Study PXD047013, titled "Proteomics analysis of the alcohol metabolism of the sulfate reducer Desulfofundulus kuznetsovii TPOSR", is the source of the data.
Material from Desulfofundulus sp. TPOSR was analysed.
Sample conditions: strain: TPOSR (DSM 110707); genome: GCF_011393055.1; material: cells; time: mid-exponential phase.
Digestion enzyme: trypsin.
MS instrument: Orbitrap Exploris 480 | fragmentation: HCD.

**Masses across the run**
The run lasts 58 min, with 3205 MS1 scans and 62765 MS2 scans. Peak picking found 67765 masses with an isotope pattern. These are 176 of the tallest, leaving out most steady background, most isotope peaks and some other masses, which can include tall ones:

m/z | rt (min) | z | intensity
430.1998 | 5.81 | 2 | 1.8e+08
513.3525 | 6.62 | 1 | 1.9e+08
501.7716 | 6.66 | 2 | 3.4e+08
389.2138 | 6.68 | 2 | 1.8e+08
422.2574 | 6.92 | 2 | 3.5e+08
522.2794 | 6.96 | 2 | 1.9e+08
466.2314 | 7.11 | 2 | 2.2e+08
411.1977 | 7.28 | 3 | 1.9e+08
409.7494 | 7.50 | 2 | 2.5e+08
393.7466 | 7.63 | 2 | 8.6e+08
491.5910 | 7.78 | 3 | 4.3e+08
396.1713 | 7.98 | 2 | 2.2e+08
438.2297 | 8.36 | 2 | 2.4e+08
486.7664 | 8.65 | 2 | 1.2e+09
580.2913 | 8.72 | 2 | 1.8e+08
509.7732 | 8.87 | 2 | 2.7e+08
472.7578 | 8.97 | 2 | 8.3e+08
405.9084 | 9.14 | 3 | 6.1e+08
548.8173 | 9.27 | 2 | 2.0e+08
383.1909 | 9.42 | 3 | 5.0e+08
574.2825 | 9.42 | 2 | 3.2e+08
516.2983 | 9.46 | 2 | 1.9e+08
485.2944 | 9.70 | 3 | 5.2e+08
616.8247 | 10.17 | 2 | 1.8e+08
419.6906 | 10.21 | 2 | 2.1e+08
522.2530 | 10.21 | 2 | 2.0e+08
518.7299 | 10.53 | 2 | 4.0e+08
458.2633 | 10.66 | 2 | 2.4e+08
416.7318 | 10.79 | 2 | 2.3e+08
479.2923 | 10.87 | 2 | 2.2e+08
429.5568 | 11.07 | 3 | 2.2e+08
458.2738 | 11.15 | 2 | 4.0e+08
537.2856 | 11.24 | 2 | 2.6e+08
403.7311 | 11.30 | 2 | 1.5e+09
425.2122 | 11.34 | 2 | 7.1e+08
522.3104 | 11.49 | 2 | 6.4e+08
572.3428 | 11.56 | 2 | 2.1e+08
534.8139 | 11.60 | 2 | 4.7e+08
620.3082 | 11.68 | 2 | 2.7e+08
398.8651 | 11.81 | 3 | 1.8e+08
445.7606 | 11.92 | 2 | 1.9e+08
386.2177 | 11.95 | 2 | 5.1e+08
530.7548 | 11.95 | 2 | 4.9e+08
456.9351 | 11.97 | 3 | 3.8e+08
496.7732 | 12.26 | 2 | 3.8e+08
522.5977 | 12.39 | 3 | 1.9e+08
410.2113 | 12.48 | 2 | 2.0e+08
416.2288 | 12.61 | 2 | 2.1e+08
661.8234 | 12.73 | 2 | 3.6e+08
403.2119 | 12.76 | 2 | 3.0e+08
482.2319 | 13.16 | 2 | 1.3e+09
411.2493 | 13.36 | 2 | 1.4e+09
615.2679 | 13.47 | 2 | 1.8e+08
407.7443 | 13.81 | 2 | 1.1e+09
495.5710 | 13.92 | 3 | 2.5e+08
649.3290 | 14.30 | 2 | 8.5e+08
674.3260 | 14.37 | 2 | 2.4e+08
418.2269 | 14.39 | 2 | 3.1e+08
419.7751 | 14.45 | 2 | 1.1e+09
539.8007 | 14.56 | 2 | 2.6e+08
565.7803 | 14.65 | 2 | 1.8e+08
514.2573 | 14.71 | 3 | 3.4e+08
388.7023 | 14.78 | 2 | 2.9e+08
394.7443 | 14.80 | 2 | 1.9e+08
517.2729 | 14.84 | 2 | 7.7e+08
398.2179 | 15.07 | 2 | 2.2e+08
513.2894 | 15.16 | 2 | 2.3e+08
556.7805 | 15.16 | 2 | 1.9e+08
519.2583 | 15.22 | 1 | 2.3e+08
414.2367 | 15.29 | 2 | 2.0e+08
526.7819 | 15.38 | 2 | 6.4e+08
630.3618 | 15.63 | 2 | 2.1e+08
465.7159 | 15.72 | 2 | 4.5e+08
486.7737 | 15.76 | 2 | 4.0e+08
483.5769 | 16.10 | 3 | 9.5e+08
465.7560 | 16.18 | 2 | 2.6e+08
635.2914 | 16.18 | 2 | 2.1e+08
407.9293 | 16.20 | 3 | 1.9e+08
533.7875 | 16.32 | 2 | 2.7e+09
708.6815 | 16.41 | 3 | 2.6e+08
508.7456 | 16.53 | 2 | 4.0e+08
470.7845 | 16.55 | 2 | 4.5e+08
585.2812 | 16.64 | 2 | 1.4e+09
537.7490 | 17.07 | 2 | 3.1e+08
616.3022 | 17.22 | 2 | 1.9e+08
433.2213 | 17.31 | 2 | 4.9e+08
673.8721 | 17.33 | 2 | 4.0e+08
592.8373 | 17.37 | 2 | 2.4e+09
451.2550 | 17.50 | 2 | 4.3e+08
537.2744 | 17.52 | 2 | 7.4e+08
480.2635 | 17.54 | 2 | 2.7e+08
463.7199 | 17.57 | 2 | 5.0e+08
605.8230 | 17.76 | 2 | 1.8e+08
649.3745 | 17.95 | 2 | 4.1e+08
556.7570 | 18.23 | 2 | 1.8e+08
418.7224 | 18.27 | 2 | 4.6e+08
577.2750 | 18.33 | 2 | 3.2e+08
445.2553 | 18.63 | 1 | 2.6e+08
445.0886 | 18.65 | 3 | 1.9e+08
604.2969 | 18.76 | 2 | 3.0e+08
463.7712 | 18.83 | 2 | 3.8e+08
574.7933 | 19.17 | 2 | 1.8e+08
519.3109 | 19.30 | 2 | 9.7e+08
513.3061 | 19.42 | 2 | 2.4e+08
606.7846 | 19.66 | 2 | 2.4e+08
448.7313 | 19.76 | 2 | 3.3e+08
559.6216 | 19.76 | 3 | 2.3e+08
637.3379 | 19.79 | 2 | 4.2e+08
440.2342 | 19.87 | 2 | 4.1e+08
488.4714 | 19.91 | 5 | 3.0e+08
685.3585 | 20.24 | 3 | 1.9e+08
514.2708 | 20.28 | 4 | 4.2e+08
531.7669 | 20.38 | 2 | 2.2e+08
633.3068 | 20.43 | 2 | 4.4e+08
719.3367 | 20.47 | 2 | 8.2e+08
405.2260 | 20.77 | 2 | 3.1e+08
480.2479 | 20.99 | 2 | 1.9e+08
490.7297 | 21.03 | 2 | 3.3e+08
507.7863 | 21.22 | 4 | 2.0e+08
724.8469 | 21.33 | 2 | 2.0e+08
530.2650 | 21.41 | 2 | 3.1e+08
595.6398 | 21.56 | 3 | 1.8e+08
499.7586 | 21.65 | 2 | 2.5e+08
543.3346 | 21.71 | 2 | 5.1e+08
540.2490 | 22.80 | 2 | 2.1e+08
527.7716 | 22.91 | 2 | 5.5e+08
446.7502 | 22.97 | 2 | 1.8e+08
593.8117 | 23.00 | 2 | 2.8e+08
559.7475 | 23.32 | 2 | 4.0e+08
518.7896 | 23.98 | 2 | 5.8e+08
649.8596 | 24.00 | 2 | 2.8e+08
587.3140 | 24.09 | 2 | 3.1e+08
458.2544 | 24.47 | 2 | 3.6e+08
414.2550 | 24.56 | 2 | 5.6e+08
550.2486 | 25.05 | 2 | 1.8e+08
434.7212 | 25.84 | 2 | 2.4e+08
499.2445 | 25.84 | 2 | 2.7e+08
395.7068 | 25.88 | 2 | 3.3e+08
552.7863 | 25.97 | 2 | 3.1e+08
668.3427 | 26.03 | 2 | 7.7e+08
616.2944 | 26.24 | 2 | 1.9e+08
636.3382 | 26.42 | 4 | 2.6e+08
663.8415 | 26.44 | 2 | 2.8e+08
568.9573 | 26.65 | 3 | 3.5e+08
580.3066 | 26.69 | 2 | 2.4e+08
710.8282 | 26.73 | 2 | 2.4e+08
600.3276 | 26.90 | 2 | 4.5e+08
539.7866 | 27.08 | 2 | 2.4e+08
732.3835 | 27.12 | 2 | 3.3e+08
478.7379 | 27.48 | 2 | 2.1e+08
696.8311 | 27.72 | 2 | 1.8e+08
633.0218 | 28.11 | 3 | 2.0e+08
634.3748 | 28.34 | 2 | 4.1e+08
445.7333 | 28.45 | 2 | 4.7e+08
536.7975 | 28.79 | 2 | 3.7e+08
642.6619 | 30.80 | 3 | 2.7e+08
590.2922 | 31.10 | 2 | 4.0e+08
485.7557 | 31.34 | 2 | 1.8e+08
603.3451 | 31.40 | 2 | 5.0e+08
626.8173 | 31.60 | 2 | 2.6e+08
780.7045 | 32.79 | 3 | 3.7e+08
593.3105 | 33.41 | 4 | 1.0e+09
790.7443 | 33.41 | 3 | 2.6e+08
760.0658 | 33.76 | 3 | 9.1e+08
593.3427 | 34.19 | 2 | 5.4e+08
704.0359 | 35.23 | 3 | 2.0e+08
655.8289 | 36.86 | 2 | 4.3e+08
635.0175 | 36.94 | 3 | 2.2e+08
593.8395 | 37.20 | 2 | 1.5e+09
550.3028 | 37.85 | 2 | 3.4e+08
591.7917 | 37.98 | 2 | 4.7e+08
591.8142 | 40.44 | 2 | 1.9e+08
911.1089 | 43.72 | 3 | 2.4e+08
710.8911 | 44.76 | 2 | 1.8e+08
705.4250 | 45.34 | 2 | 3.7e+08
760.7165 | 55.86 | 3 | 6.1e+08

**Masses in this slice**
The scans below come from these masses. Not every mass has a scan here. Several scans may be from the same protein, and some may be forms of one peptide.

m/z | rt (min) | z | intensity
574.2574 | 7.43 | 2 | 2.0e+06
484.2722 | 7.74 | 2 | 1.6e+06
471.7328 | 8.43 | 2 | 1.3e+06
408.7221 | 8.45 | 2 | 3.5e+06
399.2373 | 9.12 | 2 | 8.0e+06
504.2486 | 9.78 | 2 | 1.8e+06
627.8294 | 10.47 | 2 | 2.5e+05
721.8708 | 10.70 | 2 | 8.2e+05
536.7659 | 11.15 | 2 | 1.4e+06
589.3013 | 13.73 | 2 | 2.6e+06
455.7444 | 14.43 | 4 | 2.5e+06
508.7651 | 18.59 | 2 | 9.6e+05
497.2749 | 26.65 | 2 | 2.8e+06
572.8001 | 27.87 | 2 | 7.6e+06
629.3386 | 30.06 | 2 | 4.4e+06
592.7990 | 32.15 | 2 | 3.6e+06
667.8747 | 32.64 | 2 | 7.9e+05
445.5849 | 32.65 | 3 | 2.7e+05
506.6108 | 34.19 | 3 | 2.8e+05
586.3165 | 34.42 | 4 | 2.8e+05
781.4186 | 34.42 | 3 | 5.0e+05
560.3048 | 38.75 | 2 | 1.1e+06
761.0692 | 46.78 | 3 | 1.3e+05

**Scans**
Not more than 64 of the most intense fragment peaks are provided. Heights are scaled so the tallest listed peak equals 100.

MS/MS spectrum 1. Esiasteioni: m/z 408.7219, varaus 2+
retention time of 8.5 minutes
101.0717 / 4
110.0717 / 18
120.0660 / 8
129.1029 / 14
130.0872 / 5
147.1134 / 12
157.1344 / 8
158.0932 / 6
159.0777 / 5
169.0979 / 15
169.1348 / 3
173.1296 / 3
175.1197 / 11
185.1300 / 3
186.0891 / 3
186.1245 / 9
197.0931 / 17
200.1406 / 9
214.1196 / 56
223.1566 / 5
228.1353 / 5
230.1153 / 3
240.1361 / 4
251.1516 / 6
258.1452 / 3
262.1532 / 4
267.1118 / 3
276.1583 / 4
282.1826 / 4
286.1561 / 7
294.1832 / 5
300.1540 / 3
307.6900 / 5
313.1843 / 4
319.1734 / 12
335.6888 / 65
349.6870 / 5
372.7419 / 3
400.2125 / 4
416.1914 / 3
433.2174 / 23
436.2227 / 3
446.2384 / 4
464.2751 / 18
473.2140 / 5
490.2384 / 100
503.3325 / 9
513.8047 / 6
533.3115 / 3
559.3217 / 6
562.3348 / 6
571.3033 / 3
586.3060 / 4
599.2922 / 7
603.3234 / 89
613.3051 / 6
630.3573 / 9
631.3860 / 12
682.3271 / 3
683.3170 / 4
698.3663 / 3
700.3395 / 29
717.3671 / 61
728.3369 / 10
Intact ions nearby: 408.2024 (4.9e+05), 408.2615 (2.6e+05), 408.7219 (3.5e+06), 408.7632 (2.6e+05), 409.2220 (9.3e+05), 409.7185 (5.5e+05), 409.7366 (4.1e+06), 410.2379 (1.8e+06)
Peptide call: VNLGNGSR (0.99)
Source protein: Arginine--tRNA ligase (argS, A0A1M6KBN1, Desulfofundulus thermosubterraneus)
Explained peaks:
y1-NH3: 158.0932
y1: 175.1197
a2: 186.1245
b2-NH3: 197.0931
internal NL-CO: 200.1406
b2: 214.1196
internal NL: 228.1353
y2: 262.1532
y3: 319.1734
prec-NH3++: 400.2125
y4-NH3: 416.1914
y4: 433.2174
y5-NH3: 473.2140
y5: 490.2384
y6: 603.3234
y7-NH3: 700.3395
y7: 717.3671

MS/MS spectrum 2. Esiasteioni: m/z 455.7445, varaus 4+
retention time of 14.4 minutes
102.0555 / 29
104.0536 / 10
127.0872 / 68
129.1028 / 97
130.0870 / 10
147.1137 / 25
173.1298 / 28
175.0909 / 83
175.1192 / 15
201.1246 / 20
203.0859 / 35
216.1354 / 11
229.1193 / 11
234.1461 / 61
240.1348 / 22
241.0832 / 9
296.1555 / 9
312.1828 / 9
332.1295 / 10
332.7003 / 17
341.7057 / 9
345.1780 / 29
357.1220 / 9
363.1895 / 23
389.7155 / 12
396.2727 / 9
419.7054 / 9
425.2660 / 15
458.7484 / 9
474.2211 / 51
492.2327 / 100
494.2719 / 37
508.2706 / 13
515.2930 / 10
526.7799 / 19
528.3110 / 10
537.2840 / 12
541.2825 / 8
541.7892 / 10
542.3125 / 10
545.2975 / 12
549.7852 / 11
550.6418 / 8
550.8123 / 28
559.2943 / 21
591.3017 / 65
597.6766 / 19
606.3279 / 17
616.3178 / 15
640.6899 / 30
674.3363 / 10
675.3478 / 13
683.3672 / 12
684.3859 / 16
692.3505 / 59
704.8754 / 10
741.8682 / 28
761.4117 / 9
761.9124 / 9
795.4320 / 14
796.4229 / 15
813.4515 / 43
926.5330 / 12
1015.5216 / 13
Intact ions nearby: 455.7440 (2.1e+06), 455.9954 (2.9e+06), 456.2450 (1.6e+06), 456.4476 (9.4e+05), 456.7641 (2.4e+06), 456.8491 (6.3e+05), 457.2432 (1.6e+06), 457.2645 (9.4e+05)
Peptide call: unknown

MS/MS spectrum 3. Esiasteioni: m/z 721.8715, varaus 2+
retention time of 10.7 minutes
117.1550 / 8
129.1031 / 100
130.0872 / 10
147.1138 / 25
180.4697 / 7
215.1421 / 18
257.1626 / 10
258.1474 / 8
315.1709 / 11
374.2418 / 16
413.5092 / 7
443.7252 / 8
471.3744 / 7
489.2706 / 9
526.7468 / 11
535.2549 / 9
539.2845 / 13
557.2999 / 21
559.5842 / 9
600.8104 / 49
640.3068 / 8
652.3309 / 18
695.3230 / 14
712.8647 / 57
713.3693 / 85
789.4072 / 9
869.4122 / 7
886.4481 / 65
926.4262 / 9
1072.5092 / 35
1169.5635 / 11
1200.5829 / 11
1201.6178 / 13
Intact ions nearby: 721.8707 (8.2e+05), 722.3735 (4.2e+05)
Peptide call: ELKGEPHYDVQK (0.99)
Source protein: Uncharacterized protein (SAMN02745219_01418, A0A1M6FAE5, Desulfofundulus thermosubterraneus)
Explained peaks:
y1-H2O: 129.1031
y1-NH3: 130.0872
y1: 147.1138
a2: 215.1421
y2-H2O: 257.1626
y2-NH3: 258.1474
internal KGE: 315.1709
y3: 374.2418
y7++: 443.7252
y4: 489.2706
b9-NH3++: 526.7468
b9++: 535.2549
b5-H2O: 539.2845
b5: 557.2999
y10++: 600.8104
b11-NH3++: 640.3068
y5: 652.3309
prec-H2O++: 712.8647
prec-NH3++: 713.3693
y6: 789.4072
y7-NH3: 869.4122
y7: 886.4481
y9: 1072.5092
y10: 1200.5829

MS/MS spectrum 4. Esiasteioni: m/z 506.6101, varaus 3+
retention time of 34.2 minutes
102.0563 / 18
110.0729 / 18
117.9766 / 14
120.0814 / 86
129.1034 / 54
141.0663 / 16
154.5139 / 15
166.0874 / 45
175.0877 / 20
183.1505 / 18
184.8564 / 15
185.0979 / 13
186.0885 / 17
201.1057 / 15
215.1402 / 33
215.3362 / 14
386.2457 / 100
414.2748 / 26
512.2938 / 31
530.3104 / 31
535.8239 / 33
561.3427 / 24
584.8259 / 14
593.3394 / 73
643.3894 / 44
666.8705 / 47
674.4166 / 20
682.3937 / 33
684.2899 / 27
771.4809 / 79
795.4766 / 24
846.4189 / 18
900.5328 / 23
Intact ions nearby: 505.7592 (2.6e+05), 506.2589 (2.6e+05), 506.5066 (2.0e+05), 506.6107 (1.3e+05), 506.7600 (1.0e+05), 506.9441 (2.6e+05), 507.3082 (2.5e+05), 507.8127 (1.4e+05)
Peptide call: GGAFDGIEKIIQNR (0.99)
Source protein: ATP-dependent Clp protease ATP-binding subunit ClpX (clpX, A0A1M6IYF7, Desulfofundulus thermosubterraneus)
Explained peaks:
imm. E: 102.0563
imm. F: 120.0814
b3: 186.0885
y6++: 386.2457
y4-H2O: 512.2938
y4: 530.3104
y9++: 535.8239
y10-NH3++: 584.8259
y10++: 593.3394
y5: 643.3894
y11++: 666.8705
y6: 771.4809
y7: 900.5328

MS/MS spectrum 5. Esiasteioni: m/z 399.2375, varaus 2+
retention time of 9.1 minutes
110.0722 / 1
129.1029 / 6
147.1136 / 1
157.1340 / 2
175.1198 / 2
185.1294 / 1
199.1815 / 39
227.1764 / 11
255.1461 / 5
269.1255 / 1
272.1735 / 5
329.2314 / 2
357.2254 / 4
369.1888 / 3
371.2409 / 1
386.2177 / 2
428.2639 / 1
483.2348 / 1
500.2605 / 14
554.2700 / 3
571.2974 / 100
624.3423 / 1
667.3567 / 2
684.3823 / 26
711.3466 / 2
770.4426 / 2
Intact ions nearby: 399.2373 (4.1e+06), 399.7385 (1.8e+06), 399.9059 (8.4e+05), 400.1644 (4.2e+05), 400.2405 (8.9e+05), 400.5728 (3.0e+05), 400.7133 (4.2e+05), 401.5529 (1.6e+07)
Peptide call: LLANNPR (0.99)
Source protein: Alcohol dehydrogenase, class IV (SAMN02745219_01651, A0A1M6G6R9, Desulfofundulus thermosubterraneus)
Explained peaks:
internal LA-CO: 157.1340
y1: 175.1198
internal LA: 185.1294
a2: 199.1815
b2: 227.1764
y2-NH3: 255.1461
y2: 272.1735
y3-NH3: 369.1888
y3: 386.2177
y4-NH3: 483.2348
y4: 500.2605
y5-NH3: 554.2700
y5: 571.2974
y6-NH3: 667.3567
y6: 684.3823

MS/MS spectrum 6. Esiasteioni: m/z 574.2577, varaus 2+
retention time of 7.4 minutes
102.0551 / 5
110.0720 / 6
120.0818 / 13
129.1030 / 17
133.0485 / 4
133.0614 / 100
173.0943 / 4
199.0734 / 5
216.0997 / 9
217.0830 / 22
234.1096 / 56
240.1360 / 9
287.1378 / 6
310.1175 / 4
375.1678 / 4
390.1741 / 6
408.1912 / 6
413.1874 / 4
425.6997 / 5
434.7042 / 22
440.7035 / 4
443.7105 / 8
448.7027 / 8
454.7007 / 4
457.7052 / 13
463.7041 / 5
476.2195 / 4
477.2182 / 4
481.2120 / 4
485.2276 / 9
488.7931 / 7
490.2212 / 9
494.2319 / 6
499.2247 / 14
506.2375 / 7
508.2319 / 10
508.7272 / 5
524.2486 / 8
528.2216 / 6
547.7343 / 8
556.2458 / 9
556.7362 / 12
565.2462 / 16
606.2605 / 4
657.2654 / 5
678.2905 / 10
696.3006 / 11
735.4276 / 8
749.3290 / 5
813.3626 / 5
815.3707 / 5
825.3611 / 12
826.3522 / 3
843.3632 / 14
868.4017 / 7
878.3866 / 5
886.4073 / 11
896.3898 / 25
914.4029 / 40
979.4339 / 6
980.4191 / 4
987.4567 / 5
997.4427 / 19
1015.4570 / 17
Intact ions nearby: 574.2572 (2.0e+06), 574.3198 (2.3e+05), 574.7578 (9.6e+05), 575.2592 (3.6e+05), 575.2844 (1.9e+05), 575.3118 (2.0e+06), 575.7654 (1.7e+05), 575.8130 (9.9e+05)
Peptide call: EKEHGDFATN (0.99)
Source protein: Arginine--tRNA ligase (argS, A0A1M6KBN1, Desulfofundulus thermosubterraneus)
Explained peaks:
a1: 102.0551
imm. H: 110.0720
imm. F: 120.0818
y1: 133.0614
internal AT: 173.0943
y2-H2O: 216.0997
y2-NH3: 217.0830
y2: 234.1096
b2-H2O: 240.1360
y3-H2O: 287.1378
internal HGD: 310.1175
b7-H2O++: 413.1874
b8-H2O++: 448.7027
b8++: 457.7052
b9-H2O++: 499.2247
b4-H2O: 506.2375
b9++: 508.2319
b4: 524.2486
prec-H2O++: 565.2462
y6-H2O: 606.2605
b6-H2O: 678.2905
b6: 696.3006
a7: 815.3707
b7-H2O: 825.3611
b7: 843.3632
a8: 886.4073
b8-H2O: 896.3898
b8: 914.4029
a9: 987.4567
b9-H2O: 997.4427
b9: 1015.4570

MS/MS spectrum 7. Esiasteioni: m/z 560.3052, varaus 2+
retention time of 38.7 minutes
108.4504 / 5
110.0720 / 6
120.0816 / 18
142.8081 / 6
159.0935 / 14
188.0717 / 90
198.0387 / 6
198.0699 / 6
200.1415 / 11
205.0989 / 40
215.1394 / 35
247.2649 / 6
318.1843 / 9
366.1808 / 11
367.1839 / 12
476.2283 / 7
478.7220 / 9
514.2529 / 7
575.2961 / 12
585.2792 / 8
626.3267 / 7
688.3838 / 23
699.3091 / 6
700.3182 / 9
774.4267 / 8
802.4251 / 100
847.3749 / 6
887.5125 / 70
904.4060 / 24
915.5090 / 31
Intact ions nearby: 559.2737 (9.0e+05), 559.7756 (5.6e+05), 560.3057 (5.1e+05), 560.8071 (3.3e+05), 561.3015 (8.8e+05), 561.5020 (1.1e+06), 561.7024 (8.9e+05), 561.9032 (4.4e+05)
Peptide call: GFDRVINIW (0.99)
Source protein: Arginine--tRNA ligase (argS, A0A1M6KBN1, Desulfofundulus thermosubterraneus)
Explained peaks:
imm. F: 120.0816
imm. W: 159.0935
b2: 205.0989
y2: 318.1843
b4: 476.2283
b5: 575.2961
b6: 688.3838
a7: 774.4267
b7: 802.4251
a8: 887.5125
b8: 915.5090

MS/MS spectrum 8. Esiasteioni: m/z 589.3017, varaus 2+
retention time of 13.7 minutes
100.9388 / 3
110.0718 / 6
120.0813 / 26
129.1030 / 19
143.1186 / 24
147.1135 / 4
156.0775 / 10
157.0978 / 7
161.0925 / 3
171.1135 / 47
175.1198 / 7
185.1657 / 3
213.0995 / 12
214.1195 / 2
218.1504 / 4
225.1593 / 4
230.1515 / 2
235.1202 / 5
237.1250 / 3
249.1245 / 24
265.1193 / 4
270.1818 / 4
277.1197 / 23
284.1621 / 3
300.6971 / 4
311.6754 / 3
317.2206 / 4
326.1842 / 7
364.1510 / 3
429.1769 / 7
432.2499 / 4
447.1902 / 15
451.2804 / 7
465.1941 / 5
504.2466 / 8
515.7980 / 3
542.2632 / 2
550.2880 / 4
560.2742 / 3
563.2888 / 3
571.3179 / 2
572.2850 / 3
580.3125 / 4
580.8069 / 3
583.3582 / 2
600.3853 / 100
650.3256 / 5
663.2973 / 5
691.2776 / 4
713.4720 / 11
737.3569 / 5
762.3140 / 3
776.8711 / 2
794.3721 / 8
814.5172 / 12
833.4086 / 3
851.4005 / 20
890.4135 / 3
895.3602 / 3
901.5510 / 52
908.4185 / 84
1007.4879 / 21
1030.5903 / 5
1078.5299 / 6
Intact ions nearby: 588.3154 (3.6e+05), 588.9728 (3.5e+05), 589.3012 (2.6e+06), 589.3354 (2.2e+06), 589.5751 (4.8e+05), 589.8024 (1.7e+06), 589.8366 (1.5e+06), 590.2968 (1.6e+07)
Peptide call: VAVGGGSSMDVAK (0.99)
Source protein: Alcohol dehydrogenase, class IV (SAMN02745219_01651, A0A1M6G6R9, Desulfofundulus thermosubterraneus)
Explained peaks:
y1-H2O: 129.1030
a2: 143.1186
y1: 147.1135
b2: 171.1135
internal VGG: 214.1195
y2: 218.1504
b3: 270.1818
y3: 317.2206
y4: 432.2499
y11++: 504.2466
y5: 563.2888
y6: 650.3256
y7: 737.3569
y8: 794.3721
y9: 851.4005
y10-H2O: 890.4135
y10: 908.4185
y11: 1007.4879
y12: 1078.5299

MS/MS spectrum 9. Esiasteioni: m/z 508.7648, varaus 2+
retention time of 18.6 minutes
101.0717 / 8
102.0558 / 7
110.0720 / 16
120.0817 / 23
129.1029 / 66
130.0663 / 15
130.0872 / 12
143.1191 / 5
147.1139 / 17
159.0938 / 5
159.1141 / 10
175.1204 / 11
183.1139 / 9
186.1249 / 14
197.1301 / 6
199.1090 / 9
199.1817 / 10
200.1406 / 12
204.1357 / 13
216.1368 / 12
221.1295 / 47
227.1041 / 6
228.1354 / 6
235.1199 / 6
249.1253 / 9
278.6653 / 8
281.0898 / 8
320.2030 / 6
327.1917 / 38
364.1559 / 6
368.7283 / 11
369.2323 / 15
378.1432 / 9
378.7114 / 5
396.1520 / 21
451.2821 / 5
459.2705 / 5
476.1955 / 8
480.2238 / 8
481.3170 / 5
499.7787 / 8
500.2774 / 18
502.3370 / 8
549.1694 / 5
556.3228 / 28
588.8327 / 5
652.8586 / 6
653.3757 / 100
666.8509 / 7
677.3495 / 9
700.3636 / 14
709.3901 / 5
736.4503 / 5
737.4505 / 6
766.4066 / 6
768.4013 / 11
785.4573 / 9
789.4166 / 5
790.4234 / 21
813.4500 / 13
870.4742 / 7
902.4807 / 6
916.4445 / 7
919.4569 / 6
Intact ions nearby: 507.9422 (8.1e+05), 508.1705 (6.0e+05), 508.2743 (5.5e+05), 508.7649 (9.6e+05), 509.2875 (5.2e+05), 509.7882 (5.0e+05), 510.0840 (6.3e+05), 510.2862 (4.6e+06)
Peptide call: TFDPPGVGAR (0.99)
Source protein: RNA polymerase, sigma 54 subunit, RpoN/SigL (SAMN02745219_00589, A0A1M6C491, Desulfofundulus thermosubterraneus)
Explained peaks:
imm. F: 120.0817
y1: 175.1204
a2: 221.1295
internal VGA: 228.1354
b2: 249.1253
y6++: 278.6653
y7++: 327.1917
b3: 364.1559
y5: 459.2705
y6: 556.3228
y7: 653.3757
y8: 768.4013

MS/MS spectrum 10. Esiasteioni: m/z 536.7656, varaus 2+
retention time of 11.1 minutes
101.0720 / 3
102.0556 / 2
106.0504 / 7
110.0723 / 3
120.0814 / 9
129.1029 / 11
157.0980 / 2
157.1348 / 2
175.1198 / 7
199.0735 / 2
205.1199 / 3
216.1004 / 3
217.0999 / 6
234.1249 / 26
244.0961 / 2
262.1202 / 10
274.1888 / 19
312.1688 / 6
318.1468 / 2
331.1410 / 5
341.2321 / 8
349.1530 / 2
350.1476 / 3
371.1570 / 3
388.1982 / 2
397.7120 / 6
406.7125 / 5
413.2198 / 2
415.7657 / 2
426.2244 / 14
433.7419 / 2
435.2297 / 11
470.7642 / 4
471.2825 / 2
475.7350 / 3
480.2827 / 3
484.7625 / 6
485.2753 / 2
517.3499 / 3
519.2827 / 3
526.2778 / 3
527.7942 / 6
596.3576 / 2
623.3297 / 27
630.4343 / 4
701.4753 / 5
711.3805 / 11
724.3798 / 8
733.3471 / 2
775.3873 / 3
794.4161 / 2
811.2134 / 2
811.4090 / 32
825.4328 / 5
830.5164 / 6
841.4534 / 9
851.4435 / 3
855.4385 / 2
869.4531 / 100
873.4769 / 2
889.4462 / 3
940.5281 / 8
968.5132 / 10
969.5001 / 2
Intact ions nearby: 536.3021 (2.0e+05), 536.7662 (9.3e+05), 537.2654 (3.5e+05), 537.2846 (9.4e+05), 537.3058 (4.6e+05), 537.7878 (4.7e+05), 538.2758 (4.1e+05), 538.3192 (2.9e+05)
Peptide call: NFSTPHDVR (0.99)
Source protein: RNA polymerase, sigma 54 subunit, RpoN/SigL (SAMN02745219_00589, A0A1M6C491, Desulfofundulus thermosubterraneus)
Explained peaks:
imm. H: 110.0723
imm. F: 120.0814
y1: 175.1198
a2: 234.1249
b2: 262.1202
y2: 274.1888
y5++: 312.1688
b3-H2O: 331.1410
b3: 349.1530
internal PHD: 350.1476
y4: 526.2778
y5: 623.3297
y6: 724.3798
y7: 811.4090

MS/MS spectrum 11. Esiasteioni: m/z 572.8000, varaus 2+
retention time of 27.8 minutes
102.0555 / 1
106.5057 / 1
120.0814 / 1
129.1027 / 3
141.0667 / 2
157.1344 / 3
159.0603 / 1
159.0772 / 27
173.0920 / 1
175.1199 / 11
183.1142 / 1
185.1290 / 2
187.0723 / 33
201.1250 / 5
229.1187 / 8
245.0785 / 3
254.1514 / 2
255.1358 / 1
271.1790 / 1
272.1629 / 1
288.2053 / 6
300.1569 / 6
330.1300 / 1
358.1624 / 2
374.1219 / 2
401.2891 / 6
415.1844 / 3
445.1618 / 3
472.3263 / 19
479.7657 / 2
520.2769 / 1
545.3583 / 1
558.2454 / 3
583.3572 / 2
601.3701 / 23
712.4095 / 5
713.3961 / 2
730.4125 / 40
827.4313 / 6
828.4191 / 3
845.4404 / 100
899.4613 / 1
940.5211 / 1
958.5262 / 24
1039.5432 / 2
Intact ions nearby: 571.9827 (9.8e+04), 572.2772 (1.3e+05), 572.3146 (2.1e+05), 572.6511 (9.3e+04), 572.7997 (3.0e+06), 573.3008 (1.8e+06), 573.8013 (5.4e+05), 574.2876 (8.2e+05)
Peptide call: DALDEEALIR (0.99)
Source protein: ATP-dependent Clp protease ATP-binding subunit ClpX (clpX, A0A1M6IYF7, Desulfofundulus thermosubterraneus)
Explained peaks:
imm. E: 102.0555
internal AL-CO: 157.1344
a2: 159.0772
y1: 175.1199
internal AL: 185.1290
b2: 187.0723
internal LD-CO: 201.1250
internal LD: 229.1187
internal DE: 245.0785
y2-NH3: 271.1790
a3: 272.1629
y2: 288.2053
b3: 300.1569
internal EEA: 330.1300
internal LDE: 358.1624
internal DEE: 374.1219
y3: 401.2891
b4: 415.1844
internal DEEA: 445.1618
y4: 472.3263
y8++: 479.7657
y5-H2O: 583.3572
y5: 601.3701
y6-H2O: 712.4095
y6: 730.4125
y7-H2O: 827.4313
y7-NH3: 828.4191
y7: 845.4404
y8-H2O: 940.5211
y8: 958.5262

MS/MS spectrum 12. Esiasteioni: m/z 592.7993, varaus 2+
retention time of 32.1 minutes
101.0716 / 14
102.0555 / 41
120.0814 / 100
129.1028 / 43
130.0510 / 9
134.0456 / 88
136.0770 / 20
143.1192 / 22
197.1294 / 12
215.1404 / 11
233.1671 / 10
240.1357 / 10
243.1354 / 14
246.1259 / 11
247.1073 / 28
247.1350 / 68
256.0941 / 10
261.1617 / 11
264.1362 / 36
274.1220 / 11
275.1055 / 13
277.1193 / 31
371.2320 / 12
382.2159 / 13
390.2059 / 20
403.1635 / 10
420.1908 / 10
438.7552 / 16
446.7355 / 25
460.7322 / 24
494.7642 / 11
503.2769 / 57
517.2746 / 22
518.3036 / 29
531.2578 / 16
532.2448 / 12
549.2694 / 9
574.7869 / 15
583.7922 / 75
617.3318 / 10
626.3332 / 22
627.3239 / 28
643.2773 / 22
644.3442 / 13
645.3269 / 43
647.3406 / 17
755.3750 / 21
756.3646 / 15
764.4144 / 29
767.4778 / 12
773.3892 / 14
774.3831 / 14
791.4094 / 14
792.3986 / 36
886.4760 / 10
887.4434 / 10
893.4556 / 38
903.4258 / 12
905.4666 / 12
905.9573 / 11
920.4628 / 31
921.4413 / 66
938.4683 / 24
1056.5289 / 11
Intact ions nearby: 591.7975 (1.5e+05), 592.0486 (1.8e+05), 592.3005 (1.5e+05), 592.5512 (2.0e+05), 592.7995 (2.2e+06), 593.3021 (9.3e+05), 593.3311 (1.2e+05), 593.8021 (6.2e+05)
Peptide call: QYEKLFELD (0.99)
Source protein: ATP-dependent Clp protease ATP-binding subunit ClpX (clpX, A0A1M6IYF7, Desulfofundulus thermosubterraneus)
Explained peaks:
a1: 101.0716
imm. E: 102.0555
imm. F: 120.0814
y1: 134.0456
imm. Y: 136.0770
internal EL-CO: 215.1404
internal LF-CO: 233.1671
internal EL: 243.1354
internal LF: 261.1617
a2: 264.1362
b2-H2O: 274.1220
b2-NH3: 275.1055
internal FE: 277.1193
internal EKL: 371.2320
internal LFE: 390.2059
b3-H2O: 403.1635
b7-H2O++: 460.7322
b8-H2O++: 517.2746
internal EKLF: 518.3036
b4-H2O: 531.2578
b4-NH3: 532.2448
b4: 549.2694
prec-H2O++: 583.7922
b5-H2O: 644.3442
b5-NH3: 645.3269
y6: 764.4144
b6-H2O: 791.4094
b6-NH3: 792.3986
y7: 893.4556
b7-H2O: 920.4628
b7-NH3: 921.4413
b7: 938.4683
y8: 1056.5289

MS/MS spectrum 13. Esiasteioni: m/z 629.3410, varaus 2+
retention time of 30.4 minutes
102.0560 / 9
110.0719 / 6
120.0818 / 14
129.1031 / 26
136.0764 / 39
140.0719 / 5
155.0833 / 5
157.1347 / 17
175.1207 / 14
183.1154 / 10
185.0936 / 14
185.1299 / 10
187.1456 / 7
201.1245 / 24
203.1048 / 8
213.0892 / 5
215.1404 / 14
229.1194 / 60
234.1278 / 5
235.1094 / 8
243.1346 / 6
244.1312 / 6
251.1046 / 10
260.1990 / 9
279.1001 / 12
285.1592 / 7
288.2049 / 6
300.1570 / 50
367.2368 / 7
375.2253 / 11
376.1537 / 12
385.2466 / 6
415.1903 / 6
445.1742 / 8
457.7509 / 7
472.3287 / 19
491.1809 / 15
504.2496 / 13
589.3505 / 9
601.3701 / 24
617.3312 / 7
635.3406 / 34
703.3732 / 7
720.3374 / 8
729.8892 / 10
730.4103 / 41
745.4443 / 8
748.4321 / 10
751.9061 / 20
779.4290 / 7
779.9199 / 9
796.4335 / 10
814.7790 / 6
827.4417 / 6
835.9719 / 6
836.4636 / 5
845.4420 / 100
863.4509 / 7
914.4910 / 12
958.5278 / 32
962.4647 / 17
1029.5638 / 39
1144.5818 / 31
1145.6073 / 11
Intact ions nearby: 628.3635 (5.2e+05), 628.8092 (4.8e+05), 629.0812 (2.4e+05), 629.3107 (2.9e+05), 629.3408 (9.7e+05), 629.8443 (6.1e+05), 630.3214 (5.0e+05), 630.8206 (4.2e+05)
Compared with scan 11, the neutral mass is about 113.08 Da heavier. The peaks in common include that scan's y1, y2, y4, y5, y6, y7 and y8. Shifted by that mass: scan 11's b2 to 300.1570 (b3 here).
Peptide call: LDALDEEALIR (0.99)
Source protein: ATP-dependent Clp protease ATP-binding subunit ClpX (clpX, A0A1M6IYF7, Desulfofundulus thermosubterraneus)
Explained peaks:
imm. E: 102.0560
internal AL-CO: 157.1347
y1: 175.1207
internal AL: 185.1299
a2: 201.1245
b2: 229.1194
y2: 288.2049
b3: 300.1570
y4: 472.3287
y5: 601.3701
y6: 730.4103
y7: 845.4420
y8: 958.5278
y9: 1029.5638
y10: 1144.5818

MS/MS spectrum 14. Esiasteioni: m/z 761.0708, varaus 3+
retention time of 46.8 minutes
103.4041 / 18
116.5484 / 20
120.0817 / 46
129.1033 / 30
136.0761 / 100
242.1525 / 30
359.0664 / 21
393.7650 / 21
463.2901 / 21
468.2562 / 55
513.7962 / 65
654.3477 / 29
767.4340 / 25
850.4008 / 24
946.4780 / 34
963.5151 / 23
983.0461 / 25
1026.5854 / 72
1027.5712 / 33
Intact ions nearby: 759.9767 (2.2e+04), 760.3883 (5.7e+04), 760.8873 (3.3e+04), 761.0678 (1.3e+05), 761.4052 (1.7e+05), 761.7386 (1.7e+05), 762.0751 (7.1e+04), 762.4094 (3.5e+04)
Peptide call: unidentified

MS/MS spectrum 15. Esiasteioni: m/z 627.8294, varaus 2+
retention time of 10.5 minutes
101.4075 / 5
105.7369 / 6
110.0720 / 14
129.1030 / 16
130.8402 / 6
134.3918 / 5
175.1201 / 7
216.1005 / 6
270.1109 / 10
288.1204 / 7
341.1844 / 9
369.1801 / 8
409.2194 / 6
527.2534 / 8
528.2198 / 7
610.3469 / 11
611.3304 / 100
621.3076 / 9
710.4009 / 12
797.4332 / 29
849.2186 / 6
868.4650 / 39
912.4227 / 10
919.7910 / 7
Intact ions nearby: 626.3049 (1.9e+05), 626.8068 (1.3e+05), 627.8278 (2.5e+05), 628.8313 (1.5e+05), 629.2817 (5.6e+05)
Peptide call: EGTVASVPPQGGR (0.99)
Source protein: ATP-dependent Clp protease ATP-binding subunit ClpX (clpX, A0A1M6IYF7, Desulfofundulus thermosubterraneus)
Explained peaks:
y1: 175.1201
b3-H2O: 270.1109
b3: 288.1204
b4-H2O: 369.1801
b6-H2O: 527.2534
y6: 611.3304
y7: 710.4009
y8: 797.4332
y9: 868.4650

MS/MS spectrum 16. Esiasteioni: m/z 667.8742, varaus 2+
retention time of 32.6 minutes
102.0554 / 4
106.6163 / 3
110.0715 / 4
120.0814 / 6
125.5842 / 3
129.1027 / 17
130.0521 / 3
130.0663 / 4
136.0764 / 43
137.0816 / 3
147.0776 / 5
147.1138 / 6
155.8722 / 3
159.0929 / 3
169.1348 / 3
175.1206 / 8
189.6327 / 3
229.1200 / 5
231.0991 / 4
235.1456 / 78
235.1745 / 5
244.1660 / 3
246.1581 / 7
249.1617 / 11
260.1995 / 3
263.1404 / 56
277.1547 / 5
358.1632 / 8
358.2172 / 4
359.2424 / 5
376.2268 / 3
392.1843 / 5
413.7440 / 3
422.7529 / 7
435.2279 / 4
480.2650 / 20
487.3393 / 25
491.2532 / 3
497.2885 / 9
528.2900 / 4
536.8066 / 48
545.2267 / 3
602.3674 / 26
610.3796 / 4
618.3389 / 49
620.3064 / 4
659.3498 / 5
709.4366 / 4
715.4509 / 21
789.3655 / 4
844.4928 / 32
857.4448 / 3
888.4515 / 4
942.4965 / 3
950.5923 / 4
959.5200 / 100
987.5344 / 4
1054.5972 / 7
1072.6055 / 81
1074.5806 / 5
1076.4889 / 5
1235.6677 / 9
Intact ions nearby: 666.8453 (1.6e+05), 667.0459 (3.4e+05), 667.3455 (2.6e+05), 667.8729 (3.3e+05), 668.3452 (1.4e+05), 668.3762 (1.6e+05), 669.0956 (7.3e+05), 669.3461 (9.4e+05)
Peptide call: VYIDEIDKIAR (0.99)
Source protein: ATP-dependent Clp protease ATP-binding subunit ClpX (clpX, A0A1M6IYF7, Desulfofundulus thermosubterraneus)
Explained peaks:
imm. E: 102.0554
imm. Y: 136.0764
imm. Y M+1: 137.0816
y1: 175.1206
internal ID: 229.1200
a2: 235.1456
y2: 246.1581
internal YI-CO: 249.1617
b2: 263.1404
internal YI: 277.1547
internal IDE: 358.1632
b3-H2O: 358.2172
y3: 359.2424
b3: 376.2268
internal YID: 392.1843
y7-H2O++: 413.7440
y7++: 422.7529
y8++: 480.2650
y4: 487.3393
b4: 491.2532
y9-NH3++: 528.2900
y9++: 536.8066
y5: 602.3674
y10++: 618.3389
y6: 715.4509
y7: 844.4928
y8-NH3: 942.4965
y8: 959.5200
y9-H2O: 1054.5972
y9: 1072.6055
y10: 1235.6677

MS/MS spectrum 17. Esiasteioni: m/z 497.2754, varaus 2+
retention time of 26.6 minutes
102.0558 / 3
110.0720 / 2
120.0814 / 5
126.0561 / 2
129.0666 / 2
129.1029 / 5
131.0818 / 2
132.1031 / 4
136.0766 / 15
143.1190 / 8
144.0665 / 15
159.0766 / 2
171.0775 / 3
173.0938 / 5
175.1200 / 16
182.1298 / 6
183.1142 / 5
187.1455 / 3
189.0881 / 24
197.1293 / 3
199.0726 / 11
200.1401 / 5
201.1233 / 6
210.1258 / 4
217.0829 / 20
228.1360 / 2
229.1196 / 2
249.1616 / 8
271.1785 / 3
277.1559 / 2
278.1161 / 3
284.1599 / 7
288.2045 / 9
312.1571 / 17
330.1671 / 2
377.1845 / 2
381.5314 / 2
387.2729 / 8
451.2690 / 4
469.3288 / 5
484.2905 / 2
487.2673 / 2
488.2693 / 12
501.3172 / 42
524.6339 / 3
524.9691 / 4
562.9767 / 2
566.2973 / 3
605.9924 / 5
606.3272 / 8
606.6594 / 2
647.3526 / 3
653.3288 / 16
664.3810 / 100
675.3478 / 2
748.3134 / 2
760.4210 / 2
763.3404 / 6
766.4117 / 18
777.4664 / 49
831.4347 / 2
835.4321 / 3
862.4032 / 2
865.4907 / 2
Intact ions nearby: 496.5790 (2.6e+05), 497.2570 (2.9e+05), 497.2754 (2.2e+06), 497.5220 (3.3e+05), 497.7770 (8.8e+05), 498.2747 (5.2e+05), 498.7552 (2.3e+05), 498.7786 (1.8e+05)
Peptide call: QVLSDYLR (0.98)
Source protein: Uncharacterized protein (SAMN02745219_01418, A0A1M6FAE5, Desulfofundulus thermosubterraneus)
Explained peaks:
imm. Y: 136.0766
y1: 175.1200
a2: 200.1401
b2-H2O: 210.1258
b2: 228.1360
y2-NH3: 271.1785
y2: 288.2045
y3: 451.2690
prec-H2O++: 488.2693
y4: 566.2973
y5: 653.3288
y6: 766.4117
y7: 865.4907

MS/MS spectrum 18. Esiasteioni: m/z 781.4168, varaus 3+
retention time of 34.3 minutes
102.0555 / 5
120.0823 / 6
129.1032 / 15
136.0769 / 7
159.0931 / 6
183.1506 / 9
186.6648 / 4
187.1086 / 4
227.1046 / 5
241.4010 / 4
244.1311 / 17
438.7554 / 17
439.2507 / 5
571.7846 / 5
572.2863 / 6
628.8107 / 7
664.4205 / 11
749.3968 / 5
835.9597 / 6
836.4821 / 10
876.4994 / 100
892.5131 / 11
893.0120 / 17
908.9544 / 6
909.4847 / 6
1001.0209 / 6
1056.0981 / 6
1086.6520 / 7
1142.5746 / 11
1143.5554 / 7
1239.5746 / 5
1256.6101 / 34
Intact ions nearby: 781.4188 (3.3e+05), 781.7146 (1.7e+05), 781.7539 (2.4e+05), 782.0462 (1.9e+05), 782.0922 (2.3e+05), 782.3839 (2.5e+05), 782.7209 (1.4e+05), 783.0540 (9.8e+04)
Peptide call: KEILDGLEEDNPLPDTFRIK (0.60)
Source protein: Cell division protein FtsX (SAMN02745219_00568, A0A1M6C247, Desulfofundulus thermosubterraneus), if the peptide is right
Explained peaks:
imm. E: 102.0555
imm. F: 120.0823
y1-H2O: 129.1032
y7++: 438.7554
b10++: 571.7846
b10++ M+1: 572.2863
b11++: 628.8107
y5: 664.4205
y7: 876.4994
y9: 1086.6520
b10: 1142.5746
b11-NH3: 1239.5746
b11: 1256.6101

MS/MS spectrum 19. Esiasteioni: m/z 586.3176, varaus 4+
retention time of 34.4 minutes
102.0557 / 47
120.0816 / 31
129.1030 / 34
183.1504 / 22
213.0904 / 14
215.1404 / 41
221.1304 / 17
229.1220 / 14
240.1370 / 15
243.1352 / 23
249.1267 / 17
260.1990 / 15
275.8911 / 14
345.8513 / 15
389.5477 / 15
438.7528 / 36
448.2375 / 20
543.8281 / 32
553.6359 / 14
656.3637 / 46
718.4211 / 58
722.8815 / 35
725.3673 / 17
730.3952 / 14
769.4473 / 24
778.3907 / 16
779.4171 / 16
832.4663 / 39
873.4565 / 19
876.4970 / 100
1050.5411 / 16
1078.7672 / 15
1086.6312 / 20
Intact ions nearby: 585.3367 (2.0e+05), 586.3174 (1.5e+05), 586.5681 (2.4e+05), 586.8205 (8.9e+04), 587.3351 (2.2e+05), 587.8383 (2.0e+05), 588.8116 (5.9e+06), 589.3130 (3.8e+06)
Peptide call: KEILDGLEEDNPLPDTFRIK (0.90)
Source protein: Cell division protein FtsX (SAMN02745219_00568, A0A1M6C247, Desulfofundulus thermosubterraneus)
Explained peaks:
imm. E: 102.0557
imm. F: 120.0816
y1-H2O: 129.1030
internal EI-CO: 215.1404
internal TF-CO: 221.1304
b2-H2O: 240.1370
internal EI: 243.1352
internal TF: 249.1267
y2: 260.1990
y7++: 438.7528
y9++: 543.8281
b6: 656.3637
y12++: 722.8815
b13-NH3++: 725.3673
internal PDTFRI: 730.3952
b7: 769.4473
y13-H2O++: 778.3907
y7: 876.4970
y9: 1086.6312

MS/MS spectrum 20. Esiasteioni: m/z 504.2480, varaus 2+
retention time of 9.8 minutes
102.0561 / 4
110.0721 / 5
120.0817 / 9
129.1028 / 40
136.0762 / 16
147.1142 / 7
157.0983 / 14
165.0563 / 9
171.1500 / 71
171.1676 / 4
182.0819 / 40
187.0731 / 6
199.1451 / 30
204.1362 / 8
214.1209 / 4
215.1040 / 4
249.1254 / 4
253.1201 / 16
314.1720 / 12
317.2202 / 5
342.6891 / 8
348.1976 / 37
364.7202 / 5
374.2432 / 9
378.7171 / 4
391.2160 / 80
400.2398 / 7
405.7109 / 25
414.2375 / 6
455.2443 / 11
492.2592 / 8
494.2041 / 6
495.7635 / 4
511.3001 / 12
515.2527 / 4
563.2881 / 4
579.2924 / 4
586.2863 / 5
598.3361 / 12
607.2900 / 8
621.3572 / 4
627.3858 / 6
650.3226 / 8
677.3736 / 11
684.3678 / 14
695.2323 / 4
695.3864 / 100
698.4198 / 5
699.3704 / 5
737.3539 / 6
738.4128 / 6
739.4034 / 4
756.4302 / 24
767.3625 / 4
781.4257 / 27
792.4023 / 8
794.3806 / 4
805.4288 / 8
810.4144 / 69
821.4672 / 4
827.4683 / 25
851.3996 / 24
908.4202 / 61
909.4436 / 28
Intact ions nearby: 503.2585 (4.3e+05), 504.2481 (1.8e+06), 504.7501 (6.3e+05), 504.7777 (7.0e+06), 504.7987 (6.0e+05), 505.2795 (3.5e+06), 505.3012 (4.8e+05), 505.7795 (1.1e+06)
Relative to scan 8, the neutral mass is about 170.11 Da lighter. Recurring here: scan 8's y1, y3, y5, y6, y7, y8, y9 and y10.
Peptide call: VGGGSSMDVAK (0.99)
Source protein: Alcohol dehydrogenase, class IV (SAMN02745219_01651, A0A1M6G6R9, Desulfofundulus thermosubterraneus)
Explained peaks:
a2: 129.1028
y1: 147.1142
b2: 157.0983
b3: 214.1209
y3: 317.2202
y4-H2O: 414.2375
y5: 563.2881
y6: 650.3226
y7: 737.3539
y8: 794.3806
y9: 851.3996
y10: 908.4202

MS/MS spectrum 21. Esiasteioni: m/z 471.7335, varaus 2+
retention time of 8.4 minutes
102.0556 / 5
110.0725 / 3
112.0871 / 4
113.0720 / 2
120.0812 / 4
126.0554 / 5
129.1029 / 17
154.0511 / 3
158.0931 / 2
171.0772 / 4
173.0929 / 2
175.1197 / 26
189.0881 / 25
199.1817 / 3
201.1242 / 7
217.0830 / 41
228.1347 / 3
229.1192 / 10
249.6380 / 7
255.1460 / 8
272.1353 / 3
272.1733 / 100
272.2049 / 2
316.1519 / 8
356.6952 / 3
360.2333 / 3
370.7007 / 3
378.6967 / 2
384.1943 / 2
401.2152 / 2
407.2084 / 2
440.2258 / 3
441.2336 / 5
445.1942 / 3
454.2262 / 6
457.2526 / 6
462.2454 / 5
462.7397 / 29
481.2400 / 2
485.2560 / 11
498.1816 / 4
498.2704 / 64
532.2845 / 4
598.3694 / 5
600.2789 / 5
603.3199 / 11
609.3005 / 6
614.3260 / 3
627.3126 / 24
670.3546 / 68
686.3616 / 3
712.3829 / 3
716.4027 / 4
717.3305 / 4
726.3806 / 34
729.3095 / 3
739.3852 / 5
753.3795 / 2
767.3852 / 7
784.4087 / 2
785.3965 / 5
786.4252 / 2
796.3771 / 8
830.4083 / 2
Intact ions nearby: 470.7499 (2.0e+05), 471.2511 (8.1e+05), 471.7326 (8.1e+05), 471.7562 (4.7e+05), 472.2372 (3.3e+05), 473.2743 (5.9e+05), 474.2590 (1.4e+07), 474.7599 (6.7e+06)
Peptide call: SEVEPEPR (0.99)
Source protein: Alcohol dehydrogenase, class IV (SAMN02745219_01651, A0A1M6G6R9, Desulfofundulus thermosubterraneus)
Explained peaks:
imm. E: 102.0556
imm. R-NH3: 112.0871
y1-NH3: 158.0931
y1: 175.1197
a2: 189.0881
internal EV-CO: 201.1242
b2: 217.0830
internal EV: 229.1192
y4++: 249.6380
y2-NH3: 255.1460
y2: 272.1733
b3: 316.1519
y3: 401.2152
b4: 445.1942
y4-NH3: 481.2400
y4: 498.2704
y5-H2O: 609.3005
y5: 627.3126
y6: 726.3806

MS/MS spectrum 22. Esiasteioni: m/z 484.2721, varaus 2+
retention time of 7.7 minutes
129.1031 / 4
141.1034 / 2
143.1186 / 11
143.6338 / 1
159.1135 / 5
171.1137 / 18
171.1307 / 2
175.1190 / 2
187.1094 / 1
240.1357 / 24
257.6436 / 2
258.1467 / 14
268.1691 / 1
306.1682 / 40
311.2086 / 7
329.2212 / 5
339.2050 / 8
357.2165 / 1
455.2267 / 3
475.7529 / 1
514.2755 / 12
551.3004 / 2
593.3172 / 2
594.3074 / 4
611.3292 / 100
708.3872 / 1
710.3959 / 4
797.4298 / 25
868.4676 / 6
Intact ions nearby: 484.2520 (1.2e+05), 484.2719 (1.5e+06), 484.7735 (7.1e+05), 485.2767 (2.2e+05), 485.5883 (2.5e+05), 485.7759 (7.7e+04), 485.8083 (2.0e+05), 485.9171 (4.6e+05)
Relative to scan 15, this peptide measures about 287.11 Da lighter. The peaks in common include that scan's y1, y6, y7, y8 and y9.
Peptide call: VASVPPQGGR (0.99)
Source protein: ATP-dependent Clp protease ATP-binding subunit ClpX (clpX, A0A1M6IYF7, Desulfofundulus thermosubterraneus)
Explained peaks:
a2: 143.1186
internal SV-CO: 159.1135
b2: 171.1137
y1: 175.1190
internal SV: 187.1094
b3-H2O: 240.1357
y5++: 257.6436
b3: 258.1467
y6++: 306.1682
a4: 329.2212
b4-H2O: 339.2050
b4: 357.2165
y5: 514.2755
y6-NH3: 594.3074
y6: 611.3292
y7: 710.3959
y8: 797.4298
y9: 868.4676

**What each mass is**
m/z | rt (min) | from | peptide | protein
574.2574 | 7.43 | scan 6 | EKEHGDFATN | argS
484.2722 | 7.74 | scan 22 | VASVPPQGGR | clpX
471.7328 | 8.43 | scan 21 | SEVEPEPR | Alcohol dehydrogenase, class IV (A0A1M6G6R9)
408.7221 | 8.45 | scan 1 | VNLGNGSR | argS
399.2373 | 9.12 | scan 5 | LLANNPR | Alcohol dehydrogenase, class IV (A0A1M6G6R9)
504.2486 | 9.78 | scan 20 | VGGGSSMDVAK | Alcohol dehydrogenase, class IV (A0A1M6G6R9)
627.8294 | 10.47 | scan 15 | EGTVASVPPQGGR | clpX
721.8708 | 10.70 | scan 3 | ELKGEPHYDVQK | Uncharacterized protein (A0A1M6FAE5)
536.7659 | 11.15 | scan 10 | NFSTPHDVR | RNA polymerase, sigma 54 subunit, RpoN/SigL (A0A1M6C491)
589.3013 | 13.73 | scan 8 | VAVGGGSSMDVAK | Alcohol dehydrogenase, class IV (A0A1M6G6R9)
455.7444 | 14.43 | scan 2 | unassigned | -
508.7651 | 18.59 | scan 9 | TFDPPGVGAR | RNA polymerase, sigma 54 subunit, RpoN/SigL (A0A1M6C491)
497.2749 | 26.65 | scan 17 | QVLSDYLR | Uncharacterized protein (A0A1M6FAE5)
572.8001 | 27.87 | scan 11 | DALDEEALIR | clpX
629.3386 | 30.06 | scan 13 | LDALDEEALIR | clpX
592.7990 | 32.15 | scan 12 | QYEKLFELD | clpX
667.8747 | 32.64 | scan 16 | VYIDEIDKIAR | clpX
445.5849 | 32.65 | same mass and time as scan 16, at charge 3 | VYIDEIDKIAR | clpX
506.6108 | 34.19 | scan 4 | GGAFDGIEKIIQNR | clpX
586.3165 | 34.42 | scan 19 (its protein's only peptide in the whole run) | KEILDGLEEDNPLPDTFRIK | Cell division protein FtsX (A0A1M6C247) (rests on one peptide)
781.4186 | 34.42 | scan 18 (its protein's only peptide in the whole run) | KEILDGLEEDNPLPDTFRIK (uncertain) | Cell division protein FtsX (A0A1M6C247), if the peptide is right (rests on one peptide)
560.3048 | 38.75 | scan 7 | GFDRVINIW | argS
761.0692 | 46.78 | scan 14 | unassigned | -

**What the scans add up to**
- Scans 1, 6 and 7: 3 peptides of Arginine--tRNA ligase (argS, A0A1M6KBN1, Desulfofundulus thermosubterraneus). These scans cover residues 44-53, 121-128 and 335-343 of its 558 residues.
- Scans 3 and 17: 2 peptides of Uncharacterized protein (SAMN02745219_01418, A0A1M6FAE5, Desulfofundulus thermosubterraneus). These scans cover residues 216-223 and 327-338 of its 499 residues.
- Scans 4, 11, 12, 13, 15, 16 and 22: 7 peptides of ATP-dependent Clp protease ATP-binding subunit ClpX (clpX, A0A1M6IYF7, Desulfofundulus thermosubterraneus). These scans cover residues 175-185, 210-222, 242-255, 306-316 and 328-336 of its 416 residues.
- Scans 5, 8, 20 and 21: 4 peptides of Alcohol dehydrogenase, class IV (SAMN02745219_01651, A0A1M6G6R9, Desulfofundulus thermosubterraneus). These scans cover residues 66-73, 93-105 and 363-369 of its 384 residues.
- Scans 9 and 10: 2 peptides of RNA polymerase, sigma 54 subunit, RpoN/SigL (SAMN02745219_00589, A0A1M6C491, Desulfofundulus thermosubterraneus). These scans cover residues 179-188 and 255-263 of its 471 residues.